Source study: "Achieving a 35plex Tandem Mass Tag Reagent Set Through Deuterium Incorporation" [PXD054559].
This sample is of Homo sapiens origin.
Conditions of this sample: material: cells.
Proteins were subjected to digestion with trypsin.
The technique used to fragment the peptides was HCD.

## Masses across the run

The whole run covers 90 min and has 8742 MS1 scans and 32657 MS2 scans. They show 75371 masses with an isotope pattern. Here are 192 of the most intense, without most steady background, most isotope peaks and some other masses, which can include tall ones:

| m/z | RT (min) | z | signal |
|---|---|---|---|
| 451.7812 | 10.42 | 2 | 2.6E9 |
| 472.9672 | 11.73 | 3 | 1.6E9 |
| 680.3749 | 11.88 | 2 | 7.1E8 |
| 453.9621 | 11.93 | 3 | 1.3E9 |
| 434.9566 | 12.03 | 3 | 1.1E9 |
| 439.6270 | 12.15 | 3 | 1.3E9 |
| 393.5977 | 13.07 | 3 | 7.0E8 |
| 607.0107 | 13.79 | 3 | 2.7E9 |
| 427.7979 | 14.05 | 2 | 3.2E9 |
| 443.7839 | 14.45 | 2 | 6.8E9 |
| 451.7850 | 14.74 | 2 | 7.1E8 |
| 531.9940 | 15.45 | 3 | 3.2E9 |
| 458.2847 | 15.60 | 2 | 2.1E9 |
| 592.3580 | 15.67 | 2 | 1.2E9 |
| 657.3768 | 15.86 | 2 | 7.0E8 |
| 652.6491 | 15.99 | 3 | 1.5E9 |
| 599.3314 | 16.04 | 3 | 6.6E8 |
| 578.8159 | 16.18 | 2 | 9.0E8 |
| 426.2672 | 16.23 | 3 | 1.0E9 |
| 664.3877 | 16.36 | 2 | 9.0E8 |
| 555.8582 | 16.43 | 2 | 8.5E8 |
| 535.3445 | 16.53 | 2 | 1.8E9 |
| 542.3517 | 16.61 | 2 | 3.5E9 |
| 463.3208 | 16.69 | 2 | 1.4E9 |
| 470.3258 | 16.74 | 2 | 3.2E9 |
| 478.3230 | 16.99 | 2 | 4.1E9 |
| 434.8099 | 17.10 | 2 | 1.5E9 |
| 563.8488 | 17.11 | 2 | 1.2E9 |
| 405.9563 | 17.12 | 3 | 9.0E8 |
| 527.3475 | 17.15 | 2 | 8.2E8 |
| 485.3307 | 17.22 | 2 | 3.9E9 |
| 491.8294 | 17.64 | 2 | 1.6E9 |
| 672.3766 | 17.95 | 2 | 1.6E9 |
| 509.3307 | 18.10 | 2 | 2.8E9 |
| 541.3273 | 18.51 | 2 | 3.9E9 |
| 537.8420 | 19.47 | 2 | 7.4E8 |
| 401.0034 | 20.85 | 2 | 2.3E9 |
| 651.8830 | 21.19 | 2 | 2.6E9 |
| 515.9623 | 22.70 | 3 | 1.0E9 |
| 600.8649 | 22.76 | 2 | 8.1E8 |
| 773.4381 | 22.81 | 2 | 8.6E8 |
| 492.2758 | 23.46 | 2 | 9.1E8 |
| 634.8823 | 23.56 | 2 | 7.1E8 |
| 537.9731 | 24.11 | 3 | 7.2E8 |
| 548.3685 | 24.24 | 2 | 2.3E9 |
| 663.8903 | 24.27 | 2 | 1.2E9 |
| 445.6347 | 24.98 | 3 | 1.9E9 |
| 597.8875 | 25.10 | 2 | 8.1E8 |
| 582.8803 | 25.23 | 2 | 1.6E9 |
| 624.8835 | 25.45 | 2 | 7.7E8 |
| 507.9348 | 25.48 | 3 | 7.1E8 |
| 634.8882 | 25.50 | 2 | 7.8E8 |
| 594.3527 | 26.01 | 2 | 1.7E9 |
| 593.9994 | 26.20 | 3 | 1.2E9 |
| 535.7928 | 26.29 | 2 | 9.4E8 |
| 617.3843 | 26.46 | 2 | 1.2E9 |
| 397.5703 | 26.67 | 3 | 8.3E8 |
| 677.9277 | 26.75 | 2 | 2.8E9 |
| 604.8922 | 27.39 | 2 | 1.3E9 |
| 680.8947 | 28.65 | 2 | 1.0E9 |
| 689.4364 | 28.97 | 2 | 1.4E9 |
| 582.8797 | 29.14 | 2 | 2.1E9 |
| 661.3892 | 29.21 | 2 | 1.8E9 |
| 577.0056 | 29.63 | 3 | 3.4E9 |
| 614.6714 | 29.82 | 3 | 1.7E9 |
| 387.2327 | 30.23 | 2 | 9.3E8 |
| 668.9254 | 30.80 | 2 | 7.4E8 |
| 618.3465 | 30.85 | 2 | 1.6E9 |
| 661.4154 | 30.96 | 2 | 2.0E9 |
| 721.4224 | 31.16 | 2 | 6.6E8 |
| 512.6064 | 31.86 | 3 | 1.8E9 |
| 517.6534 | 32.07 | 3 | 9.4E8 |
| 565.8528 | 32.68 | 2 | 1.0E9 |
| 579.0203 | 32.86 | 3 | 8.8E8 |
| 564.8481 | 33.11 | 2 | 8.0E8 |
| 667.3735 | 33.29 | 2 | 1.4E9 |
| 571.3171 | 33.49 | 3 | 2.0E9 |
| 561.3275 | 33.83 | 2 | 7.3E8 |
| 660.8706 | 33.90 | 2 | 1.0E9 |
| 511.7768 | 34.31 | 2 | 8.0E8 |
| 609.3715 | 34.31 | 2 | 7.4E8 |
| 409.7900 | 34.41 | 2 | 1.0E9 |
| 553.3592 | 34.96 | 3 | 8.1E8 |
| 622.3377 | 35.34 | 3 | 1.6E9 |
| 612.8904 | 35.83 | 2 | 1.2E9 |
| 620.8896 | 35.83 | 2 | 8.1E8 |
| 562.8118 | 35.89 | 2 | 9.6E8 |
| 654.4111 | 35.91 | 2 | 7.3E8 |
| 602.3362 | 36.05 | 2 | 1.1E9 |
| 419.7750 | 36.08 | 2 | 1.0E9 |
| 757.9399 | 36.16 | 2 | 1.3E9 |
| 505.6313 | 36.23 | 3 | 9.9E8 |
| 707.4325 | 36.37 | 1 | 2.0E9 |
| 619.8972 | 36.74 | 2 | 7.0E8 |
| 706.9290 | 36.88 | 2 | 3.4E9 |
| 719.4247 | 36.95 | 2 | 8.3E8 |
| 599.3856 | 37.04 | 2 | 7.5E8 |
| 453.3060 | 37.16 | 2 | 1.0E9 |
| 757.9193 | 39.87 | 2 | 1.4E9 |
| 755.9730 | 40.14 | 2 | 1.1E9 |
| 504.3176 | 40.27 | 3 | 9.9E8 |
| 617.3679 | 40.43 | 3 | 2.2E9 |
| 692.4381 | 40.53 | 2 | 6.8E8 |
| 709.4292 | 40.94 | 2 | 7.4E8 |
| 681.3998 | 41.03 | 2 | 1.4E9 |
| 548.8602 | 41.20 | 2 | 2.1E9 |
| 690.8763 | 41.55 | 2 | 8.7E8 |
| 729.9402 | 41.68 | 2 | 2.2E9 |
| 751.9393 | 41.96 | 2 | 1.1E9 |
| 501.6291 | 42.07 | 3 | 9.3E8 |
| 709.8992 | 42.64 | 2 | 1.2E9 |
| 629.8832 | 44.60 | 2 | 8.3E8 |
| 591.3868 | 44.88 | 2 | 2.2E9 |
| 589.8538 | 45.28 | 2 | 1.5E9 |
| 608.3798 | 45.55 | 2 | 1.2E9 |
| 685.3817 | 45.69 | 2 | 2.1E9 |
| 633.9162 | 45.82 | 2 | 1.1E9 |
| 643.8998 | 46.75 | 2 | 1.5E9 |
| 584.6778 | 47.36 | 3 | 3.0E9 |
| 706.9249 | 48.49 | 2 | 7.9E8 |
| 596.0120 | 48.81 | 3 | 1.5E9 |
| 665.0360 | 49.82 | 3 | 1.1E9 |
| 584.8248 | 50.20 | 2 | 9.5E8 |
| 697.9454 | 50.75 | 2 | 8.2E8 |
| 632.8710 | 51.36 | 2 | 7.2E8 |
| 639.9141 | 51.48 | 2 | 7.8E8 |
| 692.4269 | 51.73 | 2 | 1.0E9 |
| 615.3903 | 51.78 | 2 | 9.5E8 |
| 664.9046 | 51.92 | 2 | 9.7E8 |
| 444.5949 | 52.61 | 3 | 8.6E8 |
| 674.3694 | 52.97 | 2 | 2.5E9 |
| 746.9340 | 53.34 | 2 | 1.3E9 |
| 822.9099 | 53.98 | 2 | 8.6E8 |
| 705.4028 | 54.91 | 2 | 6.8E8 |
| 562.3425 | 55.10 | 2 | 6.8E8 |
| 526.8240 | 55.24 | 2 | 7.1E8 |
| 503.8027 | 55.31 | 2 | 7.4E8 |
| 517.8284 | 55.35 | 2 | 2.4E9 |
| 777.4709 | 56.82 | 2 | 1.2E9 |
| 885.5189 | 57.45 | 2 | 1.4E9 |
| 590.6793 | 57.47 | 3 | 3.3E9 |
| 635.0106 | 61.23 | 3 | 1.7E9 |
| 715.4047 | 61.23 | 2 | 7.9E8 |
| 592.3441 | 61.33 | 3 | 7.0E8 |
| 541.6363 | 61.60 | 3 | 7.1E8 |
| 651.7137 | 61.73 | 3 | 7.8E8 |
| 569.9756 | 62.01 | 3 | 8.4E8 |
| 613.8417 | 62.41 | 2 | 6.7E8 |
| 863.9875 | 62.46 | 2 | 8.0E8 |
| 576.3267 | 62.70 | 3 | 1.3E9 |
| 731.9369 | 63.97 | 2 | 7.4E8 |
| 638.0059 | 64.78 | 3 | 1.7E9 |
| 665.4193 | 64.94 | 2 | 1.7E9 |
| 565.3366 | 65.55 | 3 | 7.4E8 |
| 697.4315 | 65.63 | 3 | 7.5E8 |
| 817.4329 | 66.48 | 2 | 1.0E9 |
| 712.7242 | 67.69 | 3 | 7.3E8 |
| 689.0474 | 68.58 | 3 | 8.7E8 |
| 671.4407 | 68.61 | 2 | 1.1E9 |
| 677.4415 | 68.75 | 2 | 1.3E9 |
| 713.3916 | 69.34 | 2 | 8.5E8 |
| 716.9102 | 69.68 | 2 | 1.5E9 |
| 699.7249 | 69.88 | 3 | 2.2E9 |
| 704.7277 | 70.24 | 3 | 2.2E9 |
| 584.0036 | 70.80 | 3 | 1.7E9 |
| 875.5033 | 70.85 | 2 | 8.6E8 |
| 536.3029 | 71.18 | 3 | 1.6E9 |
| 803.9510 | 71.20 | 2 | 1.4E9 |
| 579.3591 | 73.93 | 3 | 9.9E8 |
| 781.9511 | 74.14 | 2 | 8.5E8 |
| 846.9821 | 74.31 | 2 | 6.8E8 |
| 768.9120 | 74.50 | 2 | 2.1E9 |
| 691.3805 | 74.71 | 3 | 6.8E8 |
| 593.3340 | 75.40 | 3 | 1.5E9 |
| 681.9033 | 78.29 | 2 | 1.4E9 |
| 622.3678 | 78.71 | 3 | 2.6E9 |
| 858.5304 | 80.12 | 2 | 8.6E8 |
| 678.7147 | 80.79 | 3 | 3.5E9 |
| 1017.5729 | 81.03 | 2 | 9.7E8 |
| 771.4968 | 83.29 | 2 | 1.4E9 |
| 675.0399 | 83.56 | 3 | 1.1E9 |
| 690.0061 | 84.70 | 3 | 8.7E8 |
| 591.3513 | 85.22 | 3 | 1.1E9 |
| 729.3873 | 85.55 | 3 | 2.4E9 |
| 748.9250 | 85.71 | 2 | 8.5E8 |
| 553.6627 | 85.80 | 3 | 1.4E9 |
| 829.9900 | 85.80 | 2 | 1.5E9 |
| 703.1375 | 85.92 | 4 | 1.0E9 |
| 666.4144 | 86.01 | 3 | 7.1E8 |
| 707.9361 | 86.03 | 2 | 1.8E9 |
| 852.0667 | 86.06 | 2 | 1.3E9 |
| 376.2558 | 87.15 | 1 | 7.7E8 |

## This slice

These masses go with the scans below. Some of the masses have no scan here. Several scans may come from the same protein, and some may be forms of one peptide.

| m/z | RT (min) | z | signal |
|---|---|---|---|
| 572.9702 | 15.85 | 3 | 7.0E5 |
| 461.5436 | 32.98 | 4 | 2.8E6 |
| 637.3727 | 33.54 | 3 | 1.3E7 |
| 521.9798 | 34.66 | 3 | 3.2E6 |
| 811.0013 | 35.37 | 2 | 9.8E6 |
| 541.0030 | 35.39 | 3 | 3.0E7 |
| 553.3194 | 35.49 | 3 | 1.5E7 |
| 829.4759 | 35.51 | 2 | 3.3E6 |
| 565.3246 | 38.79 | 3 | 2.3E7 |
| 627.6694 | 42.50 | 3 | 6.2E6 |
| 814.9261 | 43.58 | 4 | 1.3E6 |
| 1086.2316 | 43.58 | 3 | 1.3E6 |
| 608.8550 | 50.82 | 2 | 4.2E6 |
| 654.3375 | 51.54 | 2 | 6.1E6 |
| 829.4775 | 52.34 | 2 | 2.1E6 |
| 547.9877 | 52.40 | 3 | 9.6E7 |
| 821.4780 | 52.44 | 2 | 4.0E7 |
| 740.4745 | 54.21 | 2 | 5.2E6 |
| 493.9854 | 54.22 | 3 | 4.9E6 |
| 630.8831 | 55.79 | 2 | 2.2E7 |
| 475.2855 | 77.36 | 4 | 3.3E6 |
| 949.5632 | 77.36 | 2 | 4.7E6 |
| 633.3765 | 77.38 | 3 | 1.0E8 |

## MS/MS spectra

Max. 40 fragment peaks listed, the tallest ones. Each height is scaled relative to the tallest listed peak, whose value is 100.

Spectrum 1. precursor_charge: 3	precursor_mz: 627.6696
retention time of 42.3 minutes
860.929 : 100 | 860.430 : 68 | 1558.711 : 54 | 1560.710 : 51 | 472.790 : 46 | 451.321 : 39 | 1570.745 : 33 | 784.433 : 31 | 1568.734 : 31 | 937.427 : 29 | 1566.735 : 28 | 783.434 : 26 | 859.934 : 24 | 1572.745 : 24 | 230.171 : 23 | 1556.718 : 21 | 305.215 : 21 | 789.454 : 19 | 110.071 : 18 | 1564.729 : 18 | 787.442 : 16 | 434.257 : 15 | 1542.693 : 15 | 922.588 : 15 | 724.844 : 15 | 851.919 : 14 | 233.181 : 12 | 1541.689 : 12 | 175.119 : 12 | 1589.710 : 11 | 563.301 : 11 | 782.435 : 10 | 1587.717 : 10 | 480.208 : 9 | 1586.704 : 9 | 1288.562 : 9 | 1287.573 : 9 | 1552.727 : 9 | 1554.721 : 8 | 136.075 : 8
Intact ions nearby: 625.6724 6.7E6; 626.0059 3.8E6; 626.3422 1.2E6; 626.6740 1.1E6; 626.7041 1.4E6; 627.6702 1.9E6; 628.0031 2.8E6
Rank 1: [+304.2071]-EEQMDGTVTLK[+304.2071] + a sodium ion in place of a proton (+21.982 Da) (site open)
Estimated confidence: low
Source protein: DNA damage-binding protein 1 (DDB1, Q16531), if the peptide is right
Interpreted peaks: 451.32 y1, 922.59 y6, 434.26 b1, 563.30 b2, 305.22 tag ion

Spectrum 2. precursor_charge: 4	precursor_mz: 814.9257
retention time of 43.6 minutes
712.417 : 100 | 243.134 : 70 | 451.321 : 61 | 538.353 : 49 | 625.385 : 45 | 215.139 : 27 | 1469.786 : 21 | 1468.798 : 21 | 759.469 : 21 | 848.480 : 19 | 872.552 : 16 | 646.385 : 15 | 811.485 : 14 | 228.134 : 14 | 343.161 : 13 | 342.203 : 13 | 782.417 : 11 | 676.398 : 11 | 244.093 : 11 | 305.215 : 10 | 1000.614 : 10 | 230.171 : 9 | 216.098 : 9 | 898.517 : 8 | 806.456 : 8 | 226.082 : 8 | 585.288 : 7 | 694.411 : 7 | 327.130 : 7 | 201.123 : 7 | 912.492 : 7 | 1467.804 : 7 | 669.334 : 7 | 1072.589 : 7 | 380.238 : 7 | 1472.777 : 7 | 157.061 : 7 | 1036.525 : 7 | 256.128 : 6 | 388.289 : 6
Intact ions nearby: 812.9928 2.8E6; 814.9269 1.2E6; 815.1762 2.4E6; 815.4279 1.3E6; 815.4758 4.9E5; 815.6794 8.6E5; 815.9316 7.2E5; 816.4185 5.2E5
Rank 1: IEVQDTSGGTTALRPSASTQALSSSVSSSK[+304.2071]
Estimated confidence: high
Source protein: DNA damage-binding protein 1 (DDB1, Q16531)
Interpreted peaks: 451.32 y1, 538.35 y2, 625.39 y3, 712.42 y4, 811.49 y5, 898.52 y6, 1072.59 y8, 243.13 b2, 342.20 b3, 585.29 b5, 1036.53 b21++, 694.41 y4-H2O, 1467.80 y12-H2O, 215.14 a2, 201.12 internal LS, 216.10 internal GGT, 228.13 internal VQ, 244.09 internal QD, 256.13 internal PSA, 343.16 internal VQD, 305.22 tag ion

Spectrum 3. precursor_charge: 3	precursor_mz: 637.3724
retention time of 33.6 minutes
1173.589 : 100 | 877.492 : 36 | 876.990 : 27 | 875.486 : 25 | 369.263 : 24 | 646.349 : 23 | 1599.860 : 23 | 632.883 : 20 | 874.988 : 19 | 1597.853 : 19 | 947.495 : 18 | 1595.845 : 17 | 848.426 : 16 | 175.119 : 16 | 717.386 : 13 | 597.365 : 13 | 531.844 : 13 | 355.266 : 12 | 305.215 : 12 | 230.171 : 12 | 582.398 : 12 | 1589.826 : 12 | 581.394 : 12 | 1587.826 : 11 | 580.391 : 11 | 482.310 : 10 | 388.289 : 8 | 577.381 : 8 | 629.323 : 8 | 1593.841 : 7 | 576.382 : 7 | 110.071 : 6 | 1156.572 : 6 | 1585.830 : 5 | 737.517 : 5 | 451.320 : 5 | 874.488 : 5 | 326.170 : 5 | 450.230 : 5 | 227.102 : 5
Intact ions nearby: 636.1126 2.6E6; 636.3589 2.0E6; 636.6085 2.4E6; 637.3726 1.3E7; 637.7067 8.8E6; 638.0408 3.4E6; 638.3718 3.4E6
Rank 1: [+304.2071]-K[+304.2071]PEVMAPVSSTR
Estimated confidence: very high
Source protein: Histone acetyltransferase KAT6A (KAT6A, Q92794)
Interpreted peaks: 175.12 y1, 450.23 y4, 646.35 y6, 717.39 y7, 848.43 y8, 947.50 y9, 1173.59 y11, 737.52 b1, 369.26 b1++, 482.31 b3++, 531.84 b4++, 597.37 b5++, 632.88 b6++, 629.32 y6-NH3, 1156.57 y11-NH3, 227.10 internal PE, 326.17 internal PEV, 305.22 tag ion

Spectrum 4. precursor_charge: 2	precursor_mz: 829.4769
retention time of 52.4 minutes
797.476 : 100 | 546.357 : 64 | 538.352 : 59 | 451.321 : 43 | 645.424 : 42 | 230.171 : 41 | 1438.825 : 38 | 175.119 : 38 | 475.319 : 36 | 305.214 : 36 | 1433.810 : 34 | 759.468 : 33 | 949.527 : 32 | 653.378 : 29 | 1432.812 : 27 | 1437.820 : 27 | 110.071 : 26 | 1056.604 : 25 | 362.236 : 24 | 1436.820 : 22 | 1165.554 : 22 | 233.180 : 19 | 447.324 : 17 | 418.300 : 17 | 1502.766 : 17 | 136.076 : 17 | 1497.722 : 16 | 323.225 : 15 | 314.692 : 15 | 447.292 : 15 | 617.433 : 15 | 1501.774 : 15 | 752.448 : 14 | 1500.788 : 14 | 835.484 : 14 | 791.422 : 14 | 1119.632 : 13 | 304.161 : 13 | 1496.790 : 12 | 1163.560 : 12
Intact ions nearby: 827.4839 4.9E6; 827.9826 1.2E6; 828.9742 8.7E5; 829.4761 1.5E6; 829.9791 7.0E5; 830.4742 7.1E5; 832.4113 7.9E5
Rank 1: [+304.2071]-GLAVNM[+15.9949]VDSK[+304.2071]
Estimated confidence: very high
Source protein: ATP-dependent RNA helicase DDX19A (DDX19A, Q9NUU7) (or a close relative)
Interpreted peaks: 451.32 y1, 538.35 y2, 653.38 y3, 752.45 y4, 362.24 b1, 475.32 b2, 546.36 b3, 645.42 b4, 759.47 b5, 835.48 y5-CH4SO, 949.53 y6-CH4SO, 1119.63 y8-CH4SO, 1056.60 b8-CH4SO, 447.32 a2, 617.43 a4, 797.48 precursor-CH4SO++, 305.21 tag ion

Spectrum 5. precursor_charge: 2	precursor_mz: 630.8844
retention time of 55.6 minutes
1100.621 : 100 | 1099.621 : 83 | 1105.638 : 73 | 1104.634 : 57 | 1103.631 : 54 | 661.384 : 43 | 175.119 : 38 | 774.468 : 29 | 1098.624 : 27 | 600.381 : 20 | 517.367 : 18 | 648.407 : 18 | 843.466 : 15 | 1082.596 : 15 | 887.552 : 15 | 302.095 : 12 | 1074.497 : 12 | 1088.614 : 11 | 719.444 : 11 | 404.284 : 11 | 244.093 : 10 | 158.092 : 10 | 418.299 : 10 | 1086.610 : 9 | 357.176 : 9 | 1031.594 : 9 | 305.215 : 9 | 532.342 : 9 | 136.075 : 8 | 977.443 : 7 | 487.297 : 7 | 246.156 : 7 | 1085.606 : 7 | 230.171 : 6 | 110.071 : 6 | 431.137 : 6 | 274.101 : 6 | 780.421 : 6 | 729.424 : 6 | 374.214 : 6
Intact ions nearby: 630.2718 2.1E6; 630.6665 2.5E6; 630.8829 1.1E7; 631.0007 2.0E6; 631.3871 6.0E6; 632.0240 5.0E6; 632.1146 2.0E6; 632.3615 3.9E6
Rank 1: [+304.2071]-LNEILQAR
Estimated confidence: very high
Source protein: Eukaryotic translation initiation factor 3 subunit C-like protein (EIF3CL, B5ME19) (or a close relative)
Interpreted peaks: 175.12 y1, 246.16 y2, 374.21 y3, 487.30 y4, 600.38 y5, 729.42 y6, 843.47 y7, 418.30 b1, 532.34 b2, 661.38 b3, 774.47 b4, 887.55 b5, 158.09 y1-NH3, 357.18 internal NEI, 305.22 tag ion

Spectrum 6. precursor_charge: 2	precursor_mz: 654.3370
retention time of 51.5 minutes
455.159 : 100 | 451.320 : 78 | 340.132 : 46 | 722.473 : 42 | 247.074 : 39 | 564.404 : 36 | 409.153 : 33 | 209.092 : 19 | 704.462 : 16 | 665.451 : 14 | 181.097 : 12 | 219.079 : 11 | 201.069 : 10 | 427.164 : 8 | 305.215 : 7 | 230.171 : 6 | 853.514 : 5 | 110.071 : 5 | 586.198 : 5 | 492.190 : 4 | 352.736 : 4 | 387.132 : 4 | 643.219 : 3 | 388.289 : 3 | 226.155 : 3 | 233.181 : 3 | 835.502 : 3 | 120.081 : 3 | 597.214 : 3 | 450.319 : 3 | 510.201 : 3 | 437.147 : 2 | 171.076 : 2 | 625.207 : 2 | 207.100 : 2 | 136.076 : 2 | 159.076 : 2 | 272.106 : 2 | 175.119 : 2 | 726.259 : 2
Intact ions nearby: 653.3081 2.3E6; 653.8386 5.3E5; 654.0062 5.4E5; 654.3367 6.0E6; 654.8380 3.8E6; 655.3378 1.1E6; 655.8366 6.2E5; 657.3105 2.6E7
Rank 1: no confident match

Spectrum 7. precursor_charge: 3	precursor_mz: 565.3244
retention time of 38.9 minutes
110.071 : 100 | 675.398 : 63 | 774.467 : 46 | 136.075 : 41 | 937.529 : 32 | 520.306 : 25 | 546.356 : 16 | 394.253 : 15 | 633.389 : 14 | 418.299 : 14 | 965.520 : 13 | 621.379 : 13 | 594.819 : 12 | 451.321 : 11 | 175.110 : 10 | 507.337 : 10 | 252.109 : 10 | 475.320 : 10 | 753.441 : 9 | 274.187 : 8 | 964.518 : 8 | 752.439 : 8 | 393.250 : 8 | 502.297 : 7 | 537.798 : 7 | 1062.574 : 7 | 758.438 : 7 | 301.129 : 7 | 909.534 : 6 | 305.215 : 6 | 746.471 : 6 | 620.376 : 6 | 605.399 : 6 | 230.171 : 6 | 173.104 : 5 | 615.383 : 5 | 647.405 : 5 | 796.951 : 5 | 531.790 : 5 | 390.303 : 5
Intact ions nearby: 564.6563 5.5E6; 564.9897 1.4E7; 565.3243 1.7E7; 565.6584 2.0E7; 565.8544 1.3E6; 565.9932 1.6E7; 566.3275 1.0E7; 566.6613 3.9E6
Rank 1: [+304.2071]-TNLPPDHLVEVR
Estimated confidence: very high
Source protein: Oxysterol-binding protein-related protein 11 (OSBPL11, Q9BXB4)
Interpreted peaks: 274.19 y2, 502.30 y4, 615.38 y5, 752.44 y6, 964.52 y8, 520.31 b2, 633.39 b3, 605.40 a3, 110.07 imm(H), 305.22 tag ion

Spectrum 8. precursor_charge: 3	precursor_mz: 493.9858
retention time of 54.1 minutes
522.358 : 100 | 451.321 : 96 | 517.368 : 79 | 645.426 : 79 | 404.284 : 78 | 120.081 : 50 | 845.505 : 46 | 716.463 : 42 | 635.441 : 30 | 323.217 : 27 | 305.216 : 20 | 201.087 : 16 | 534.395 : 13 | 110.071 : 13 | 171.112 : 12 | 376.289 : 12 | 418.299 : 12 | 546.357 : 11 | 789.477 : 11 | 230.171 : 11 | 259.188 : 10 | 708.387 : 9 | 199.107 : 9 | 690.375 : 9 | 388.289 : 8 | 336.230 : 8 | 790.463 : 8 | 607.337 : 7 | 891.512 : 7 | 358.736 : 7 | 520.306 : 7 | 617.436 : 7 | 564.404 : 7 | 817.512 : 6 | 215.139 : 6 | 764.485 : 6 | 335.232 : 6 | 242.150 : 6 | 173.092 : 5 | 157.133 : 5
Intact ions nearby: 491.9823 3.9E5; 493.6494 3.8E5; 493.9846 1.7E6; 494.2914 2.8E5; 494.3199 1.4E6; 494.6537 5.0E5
Rank 1: [+304.2071]-VLQAELAK[+304.2071]
Estimated confidence: very high
Source protein: G kinase-anchoring protein 1 (GKAP1, Q5VSY0)
Interpreted peaks: 451.32 y1, 522.36 y2, 635.44 y3, 764.49 y4, 404.28 b1, 517.37 b2, 645.43 b3, 716.46 b4, 845.51 b5, 817.51 y5-H2O, 376.29 a1, 617.44 a3, 173.09 internal AE-CO, 201.09 internal AE, 242.15 internal LQ, 305.22 tag ion

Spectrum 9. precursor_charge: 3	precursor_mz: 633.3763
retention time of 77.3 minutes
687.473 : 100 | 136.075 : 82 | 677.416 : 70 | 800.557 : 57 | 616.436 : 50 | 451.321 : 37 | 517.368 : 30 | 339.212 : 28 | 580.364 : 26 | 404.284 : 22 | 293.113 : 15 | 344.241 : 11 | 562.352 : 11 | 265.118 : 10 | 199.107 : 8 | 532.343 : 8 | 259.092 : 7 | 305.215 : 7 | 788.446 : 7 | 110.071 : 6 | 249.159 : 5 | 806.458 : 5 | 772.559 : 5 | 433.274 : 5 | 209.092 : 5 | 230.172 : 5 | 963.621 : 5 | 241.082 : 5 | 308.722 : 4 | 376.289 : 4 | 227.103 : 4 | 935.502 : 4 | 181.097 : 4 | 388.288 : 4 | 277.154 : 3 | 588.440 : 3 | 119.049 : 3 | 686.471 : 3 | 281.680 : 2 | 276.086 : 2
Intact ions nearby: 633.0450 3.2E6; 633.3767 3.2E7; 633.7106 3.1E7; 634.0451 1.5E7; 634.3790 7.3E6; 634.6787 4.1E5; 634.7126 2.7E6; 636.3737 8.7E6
Rank 1: [+304.2071]-VLVALYEEPEK[+304.2071]
Estimated confidence: very high
Source protein: c-Myc-binding protein (MYCBP, Q99417)
Interpreted peaks: 451.32 y1, 580.36 y2, 677.42 y3, 339.21 y3++, 806.46 y4, 935.50 y5, 404.28 b1, 517.37 b2, 616.44 b3, 687.47 b4, 800.56 b5, 963.62 b6, 562.35 y2-H2O, 281.68 y2-H2O++, 788.45 y4-H2O, 376.29 a1, 588.44 a3, 772.56 a5, 199.11 internal EP-CO, 209.09 internal EP-H2O, 227.10 internal EP, 241.08 internal EE-H2O, 249.16 internal LY-CO, 259.09 internal EE, 265.12 internal YE-CO, 277.15 internal LY, 293.11 internal YE, 136.08 imm(Y), 305.22 tag ion

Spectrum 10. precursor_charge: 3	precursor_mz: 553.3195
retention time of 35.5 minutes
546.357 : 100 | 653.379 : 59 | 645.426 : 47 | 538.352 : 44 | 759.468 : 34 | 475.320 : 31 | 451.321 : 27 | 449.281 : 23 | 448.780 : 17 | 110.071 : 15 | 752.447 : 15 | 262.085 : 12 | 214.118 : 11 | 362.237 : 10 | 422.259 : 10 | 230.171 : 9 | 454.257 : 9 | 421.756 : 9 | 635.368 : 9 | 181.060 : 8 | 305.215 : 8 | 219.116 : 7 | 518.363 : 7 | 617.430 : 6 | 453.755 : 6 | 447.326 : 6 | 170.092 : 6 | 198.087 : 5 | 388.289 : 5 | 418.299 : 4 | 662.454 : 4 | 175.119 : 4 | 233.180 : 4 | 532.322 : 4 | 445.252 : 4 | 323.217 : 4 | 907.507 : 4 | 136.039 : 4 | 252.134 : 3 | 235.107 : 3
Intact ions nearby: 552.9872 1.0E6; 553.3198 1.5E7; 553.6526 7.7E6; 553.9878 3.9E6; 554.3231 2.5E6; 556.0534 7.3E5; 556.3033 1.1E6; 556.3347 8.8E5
The same neutral mass as scan 4, at another charge, but 17 min earlier. Shared peaks include scan 4's b2, b3, b4, b5, y1, y2, y3 and y4.
Rank 1: [+304.2071]-GLAVNM[+15.9949]VDSK[+304.2071]
Estimated confidence: very high
Source protein: ATP-dependent RNA helicase DDX19A (DDX19A, Q9NUU7) (or a close relative)
Interpreted peaks: 451.32 y1, 538.35 y2, 653.38 y3, 752.45 y4, 362.24 b1, 475.32 b2, 546.36 b3, 645.43 b4, 759.47 b5, 635.37 y3-H2O, 447.33 a2, 518.36 a3, 617.43 a4, 214.12 internal VN, 262.09 internal NM[+15.9949], 305.22 tag ion

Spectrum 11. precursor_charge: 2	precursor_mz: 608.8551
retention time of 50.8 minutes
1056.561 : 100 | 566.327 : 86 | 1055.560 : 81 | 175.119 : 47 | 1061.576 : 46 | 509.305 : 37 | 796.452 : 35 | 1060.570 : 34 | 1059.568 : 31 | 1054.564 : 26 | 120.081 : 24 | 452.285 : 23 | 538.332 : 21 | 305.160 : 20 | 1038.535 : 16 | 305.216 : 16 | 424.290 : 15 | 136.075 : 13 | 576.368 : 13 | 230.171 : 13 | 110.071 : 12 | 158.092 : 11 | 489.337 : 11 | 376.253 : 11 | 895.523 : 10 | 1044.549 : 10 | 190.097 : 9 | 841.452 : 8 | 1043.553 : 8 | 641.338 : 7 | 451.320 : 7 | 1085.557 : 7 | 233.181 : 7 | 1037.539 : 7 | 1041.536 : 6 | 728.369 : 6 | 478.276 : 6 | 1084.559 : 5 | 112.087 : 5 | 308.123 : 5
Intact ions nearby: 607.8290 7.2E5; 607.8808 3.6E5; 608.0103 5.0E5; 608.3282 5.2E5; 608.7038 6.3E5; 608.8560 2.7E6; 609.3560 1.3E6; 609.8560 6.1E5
Rank 1: [+304.2071]-ALSYGVFR
Estimated confidence: very high
Source protein: Hypoxia up-regulated protein 1 (HYOU1, Q9Y4L1)
Interpreted peaks: 175.12 y1, 478.28 y4, 641.34 y5, 728.37 y6, 841.45 y7, 376.25 b1, 489.34 b2, 576.37 b3, 796.45 b5, 895.52 b6, 158.09 y1-NH3, 305.16 y2-NH3, 308.12 internal SYG, 112.09 imm(R-NH3), 120.08 imm(F), 136.08 imm(Y), 305.22 tag ion

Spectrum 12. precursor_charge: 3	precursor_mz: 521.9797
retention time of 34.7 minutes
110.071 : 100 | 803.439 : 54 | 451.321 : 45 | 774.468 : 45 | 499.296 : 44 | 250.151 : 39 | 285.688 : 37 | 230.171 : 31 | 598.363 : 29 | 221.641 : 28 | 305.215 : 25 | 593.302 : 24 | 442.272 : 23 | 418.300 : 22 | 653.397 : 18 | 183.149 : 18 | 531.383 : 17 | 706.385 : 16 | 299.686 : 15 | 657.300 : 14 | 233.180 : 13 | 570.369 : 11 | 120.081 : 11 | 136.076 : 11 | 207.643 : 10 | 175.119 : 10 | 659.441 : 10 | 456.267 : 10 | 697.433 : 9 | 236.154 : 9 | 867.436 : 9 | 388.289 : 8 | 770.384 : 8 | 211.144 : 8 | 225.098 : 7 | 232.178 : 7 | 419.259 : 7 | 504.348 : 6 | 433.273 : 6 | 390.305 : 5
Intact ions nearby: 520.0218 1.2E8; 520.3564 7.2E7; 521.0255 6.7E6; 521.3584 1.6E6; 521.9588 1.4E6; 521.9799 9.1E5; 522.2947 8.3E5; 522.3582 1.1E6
Rank 1: [+304.2071]-LIQDHMAK[+304.2071]
Estimated confidence: very high
Source protein: Histone acetyltransferase KAT6A (KAT6A, Q92794)
Interpreted peaks: 451.32 y1, 653.40 y3, 418.30 b1, 531.38 b2, 659.44 b3, 774.47 b4, 456.27 b5++, 504.35 y2-H2O, 390.31 a1, 110.07 imm(H), 305.22 tag ion

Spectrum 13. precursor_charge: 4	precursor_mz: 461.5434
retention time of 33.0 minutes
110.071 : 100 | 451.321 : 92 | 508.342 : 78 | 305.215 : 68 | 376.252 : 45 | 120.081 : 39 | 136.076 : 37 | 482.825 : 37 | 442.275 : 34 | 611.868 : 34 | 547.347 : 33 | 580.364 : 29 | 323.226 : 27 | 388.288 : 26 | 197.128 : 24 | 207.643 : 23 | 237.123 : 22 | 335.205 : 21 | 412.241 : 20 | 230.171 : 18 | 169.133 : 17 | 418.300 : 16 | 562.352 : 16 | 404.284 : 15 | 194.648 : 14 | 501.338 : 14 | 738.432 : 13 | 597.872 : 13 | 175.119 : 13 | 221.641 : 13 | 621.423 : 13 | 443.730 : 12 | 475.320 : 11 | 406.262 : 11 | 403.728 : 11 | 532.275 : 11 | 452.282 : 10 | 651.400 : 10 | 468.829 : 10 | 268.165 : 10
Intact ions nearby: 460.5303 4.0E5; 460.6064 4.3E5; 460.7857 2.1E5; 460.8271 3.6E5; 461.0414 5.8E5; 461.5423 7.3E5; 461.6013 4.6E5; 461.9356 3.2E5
Rank 1: [+304.2071]-AVGK[+304.2071]EELGK[+304.2071]
Estimated confidence: very high
Source protein: Hypoxia up-regulated protein 1 (HYOU1, Q9Y4L1)
Interpreted peaks: 451.32 y1, 508.34 y2, 621.42 y3, 376.25 b1, 475.32 b2, 482.83 b4++, 547.35 b5++, 611.87 b6++, 305.22 tag ion

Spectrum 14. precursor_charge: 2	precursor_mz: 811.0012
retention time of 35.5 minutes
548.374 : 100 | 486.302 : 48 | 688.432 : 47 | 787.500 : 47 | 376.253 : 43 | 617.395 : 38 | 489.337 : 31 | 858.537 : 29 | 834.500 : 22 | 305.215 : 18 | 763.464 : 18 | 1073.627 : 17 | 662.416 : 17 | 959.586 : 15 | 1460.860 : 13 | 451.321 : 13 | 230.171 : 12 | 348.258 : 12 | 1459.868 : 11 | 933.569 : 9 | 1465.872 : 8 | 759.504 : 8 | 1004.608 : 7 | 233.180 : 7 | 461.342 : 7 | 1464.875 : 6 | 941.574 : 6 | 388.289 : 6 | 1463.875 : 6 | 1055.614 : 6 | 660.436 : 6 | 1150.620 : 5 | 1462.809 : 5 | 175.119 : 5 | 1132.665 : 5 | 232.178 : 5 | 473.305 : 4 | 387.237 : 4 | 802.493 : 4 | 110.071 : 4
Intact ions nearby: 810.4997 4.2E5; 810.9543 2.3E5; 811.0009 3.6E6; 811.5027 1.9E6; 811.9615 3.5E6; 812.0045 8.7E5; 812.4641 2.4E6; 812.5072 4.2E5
Rank 1: [+304.2071]-AIQAVATNPK[+304.2071]
Estimated confidence: very high
Source protein: U3 small nucleolar RNA-associated protein 25 homolog (UTP25, Q68CQ4)
Interpreted peaks: 451.32 y1, 548.37 y2, 662.42 y3, 763.46 y4, 834.50 y5, 933.57 y6, 1004.61 y7, 1132.67 y8, 376.25 b1, 489.34 b2, 617.40 b3, 688.43 b4, 787.50 b5, 858.54 b6, 959.59 b7, 1073.63 b8, 941.57 b7-H2O, 1055.61 b8-H2O, 348.26 a1, 461.34 a2, 660.44 a4, 759.50 a5, 802.49 precursor-NH3++, 305.22 tag ion

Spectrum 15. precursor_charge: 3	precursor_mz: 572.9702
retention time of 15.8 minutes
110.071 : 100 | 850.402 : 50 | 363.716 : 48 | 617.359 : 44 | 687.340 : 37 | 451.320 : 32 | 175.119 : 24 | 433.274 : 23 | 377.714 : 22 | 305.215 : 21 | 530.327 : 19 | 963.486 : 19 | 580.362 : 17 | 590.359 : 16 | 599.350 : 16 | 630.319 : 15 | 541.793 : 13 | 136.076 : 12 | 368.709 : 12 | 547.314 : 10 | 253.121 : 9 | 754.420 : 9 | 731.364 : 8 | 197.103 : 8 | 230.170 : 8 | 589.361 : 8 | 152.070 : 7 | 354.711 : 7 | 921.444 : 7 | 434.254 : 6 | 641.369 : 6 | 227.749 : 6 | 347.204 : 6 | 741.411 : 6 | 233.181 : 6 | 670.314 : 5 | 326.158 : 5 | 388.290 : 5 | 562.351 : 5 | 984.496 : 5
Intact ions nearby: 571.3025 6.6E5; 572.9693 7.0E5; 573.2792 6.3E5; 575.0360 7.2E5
Rank 1: [+304.2071]-PQSHLYGPGETAR
Estimated confidence: very high
Source protein: Neural cell adhesion molecule L1 (L1CAM, P32004)
Interpreted peaks: 175.12 y1, 347.20 y3, 630.32 y6, 687.34 y7, 850.40 y8, 963.49 y9, 530.33 b2, 617.36 b3, 754.42 b4, 377.71 b4++, 434.25 b5++, 670.31 y7-NH3, 599.35 b3-H2O, 368.71 b4-H2O++, 589.36 a3, 110.07 imm(H), 136.08 imm(Y), 305.22 tag ion

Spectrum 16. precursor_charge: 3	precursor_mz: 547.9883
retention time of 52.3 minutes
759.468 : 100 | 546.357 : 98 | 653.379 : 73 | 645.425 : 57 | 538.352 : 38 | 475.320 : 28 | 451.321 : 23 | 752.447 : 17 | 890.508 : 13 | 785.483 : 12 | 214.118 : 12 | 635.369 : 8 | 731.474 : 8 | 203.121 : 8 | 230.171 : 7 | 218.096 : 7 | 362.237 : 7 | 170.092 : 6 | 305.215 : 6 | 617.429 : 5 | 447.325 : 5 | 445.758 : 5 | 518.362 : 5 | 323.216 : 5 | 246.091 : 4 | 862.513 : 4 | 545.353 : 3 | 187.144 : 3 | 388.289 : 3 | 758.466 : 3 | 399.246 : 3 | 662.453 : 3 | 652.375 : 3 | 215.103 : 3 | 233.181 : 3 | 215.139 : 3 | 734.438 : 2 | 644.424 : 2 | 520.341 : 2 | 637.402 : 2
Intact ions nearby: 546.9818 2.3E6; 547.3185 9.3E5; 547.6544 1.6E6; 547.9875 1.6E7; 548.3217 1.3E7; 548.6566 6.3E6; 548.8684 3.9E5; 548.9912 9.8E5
Compared with scan 10, the neutral mass is about 15.99 Da lighter. Shared peaks include that scan's b2, b3, b4, b5, y1, y2, y3 and y4.
Rank 1: [+304.2071]-GLAVNMVDSK[+304.2071]
Estimated confidence: very high
Source protein: ATP-dependent RNA helicase DDX19A (DDX19A, Q9NUU7) (or a close relative)
Interpreted peaks: 451.32 y1, 538.35 y2, 653.38 y3, 752.45 y4, 362.24 b1, 475.32 b2, 546.36 b3, 645.43 b4, 759.47 b5, 890.51 b6, 520.34 y2-H2O, 635.37 y3-H2O, 734.44 y4-H2O, 447.33 a2, 518.36 a3, 617.43 a4, 731.47 a5, 862.51 a6, 214.12 internal VN, 215.10 internal VD, 218.10 internal NM-CO, 246.09 internal NM, 305.22 tag ion

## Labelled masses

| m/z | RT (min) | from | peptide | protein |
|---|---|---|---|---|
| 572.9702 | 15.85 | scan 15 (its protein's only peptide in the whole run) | [+304.2071]-PQSHLYGPGETAR | L1CAM (rests on one peptide) |
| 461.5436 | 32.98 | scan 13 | [+304.2071]-AVGK[+304.2071]EELGK[+304.2071] | HYOU1 |
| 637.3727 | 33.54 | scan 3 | [+304.2071]-K[+304.2071]PEVMAPVSSTR | KAT6A |
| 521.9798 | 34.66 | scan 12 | [+304.2071]-LIQDHMAK[+304.2071] | KAT6A |
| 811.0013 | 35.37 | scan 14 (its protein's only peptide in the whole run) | [+304.2071]-AIQAVATNPK[+304.2071] | UTP25 (rests on one peptide) |
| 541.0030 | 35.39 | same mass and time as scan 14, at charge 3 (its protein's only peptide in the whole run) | [+304.2071]-AIQAVATNPK[+304.2071] | UTP25 (rests on one peptide) |
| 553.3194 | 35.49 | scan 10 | [+304.2071]-GLAVNM[+15.9949]VDSK[+304.2071] | DDX19A (or a close relative) |
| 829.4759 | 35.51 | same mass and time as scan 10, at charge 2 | [+304.2071]-GLAVNM[+15.9949]VDSK[+304.2071] | DDX19A (or a close relative) |
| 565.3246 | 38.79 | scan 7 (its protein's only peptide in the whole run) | [+304.2071]-TNLPPDHLVEVR | OSBPL11 (rests on one peptide) |
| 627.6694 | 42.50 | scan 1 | [+304.2071]-EEQMDGTVTLK[+304.2071] and a sodium ion in place of a proton (+21.982 Da), position not fixed by the fragments (only a guess) | DDB1, if the peptide is right |
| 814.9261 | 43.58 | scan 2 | IEVQDTSGGTTALRPSASTQALSSSVSSSK[+304.2071] | DDB1 |
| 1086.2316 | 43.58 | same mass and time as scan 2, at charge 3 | IEVQDTSGGTTALRPSASTQALSSSVSSSK[+304.2071] | DDB1 |
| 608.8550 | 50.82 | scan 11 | [+304.2071]-ALSYGVFR | HYOU1 |
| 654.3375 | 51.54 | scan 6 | unknown | - |
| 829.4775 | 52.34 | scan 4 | [+304.2071]-GLAVNM[+15.9949]VDSK[+304.2071] | DDX19A (or a close relative) |
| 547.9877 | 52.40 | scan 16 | [+304.2071]-GLAVNMVDSK[+304.2071] | DDX19A (or a close relative) |
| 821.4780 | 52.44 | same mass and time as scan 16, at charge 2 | [+304.2071]-GLAVNMVDSK[+304.2071] | DDX19A (or a close relative) |
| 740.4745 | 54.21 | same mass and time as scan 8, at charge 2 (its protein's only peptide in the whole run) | [+304.2071]-VLQAELAK[+304.2071] | GKAP1 (rests on one peptide) |
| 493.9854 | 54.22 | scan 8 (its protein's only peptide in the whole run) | [+304.2071]-VLQAELAK[+304.2071] | GKAP1 (rests on one peptide) |
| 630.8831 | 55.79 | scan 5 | [+304.2071]-LNEILQAR | EIF3CL (or a close relative) |
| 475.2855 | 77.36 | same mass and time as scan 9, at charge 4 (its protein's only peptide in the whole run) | [+304.2071]-VLVALYEEPEK[+304.2071] | MYCBP (rests on one peptide) |
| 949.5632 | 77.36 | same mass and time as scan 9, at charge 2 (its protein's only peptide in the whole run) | [+304.2071]-VLVALYEEPEK[+304.2071] | MYCBP (rests on one peptide) |
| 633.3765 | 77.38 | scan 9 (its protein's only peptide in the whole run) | [+304.2071]-VLVALYEEPEK[+304.2071] | MYCBP (rests on one peptide) |

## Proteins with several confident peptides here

- Scans 3 and 12: 2 peptides of Histone acetyltransferase KAT6A (KAT6A, Q92794). These scans cover residues 752-759 and 834-845 of its 2004 residues.
- Scans 11 and 13: 2 peptides of Hypoxia up-regulated protein 1 (HYOU1, Q9Y4L1). These scans cover residues 210-217 and 399-407 of its 999 residues.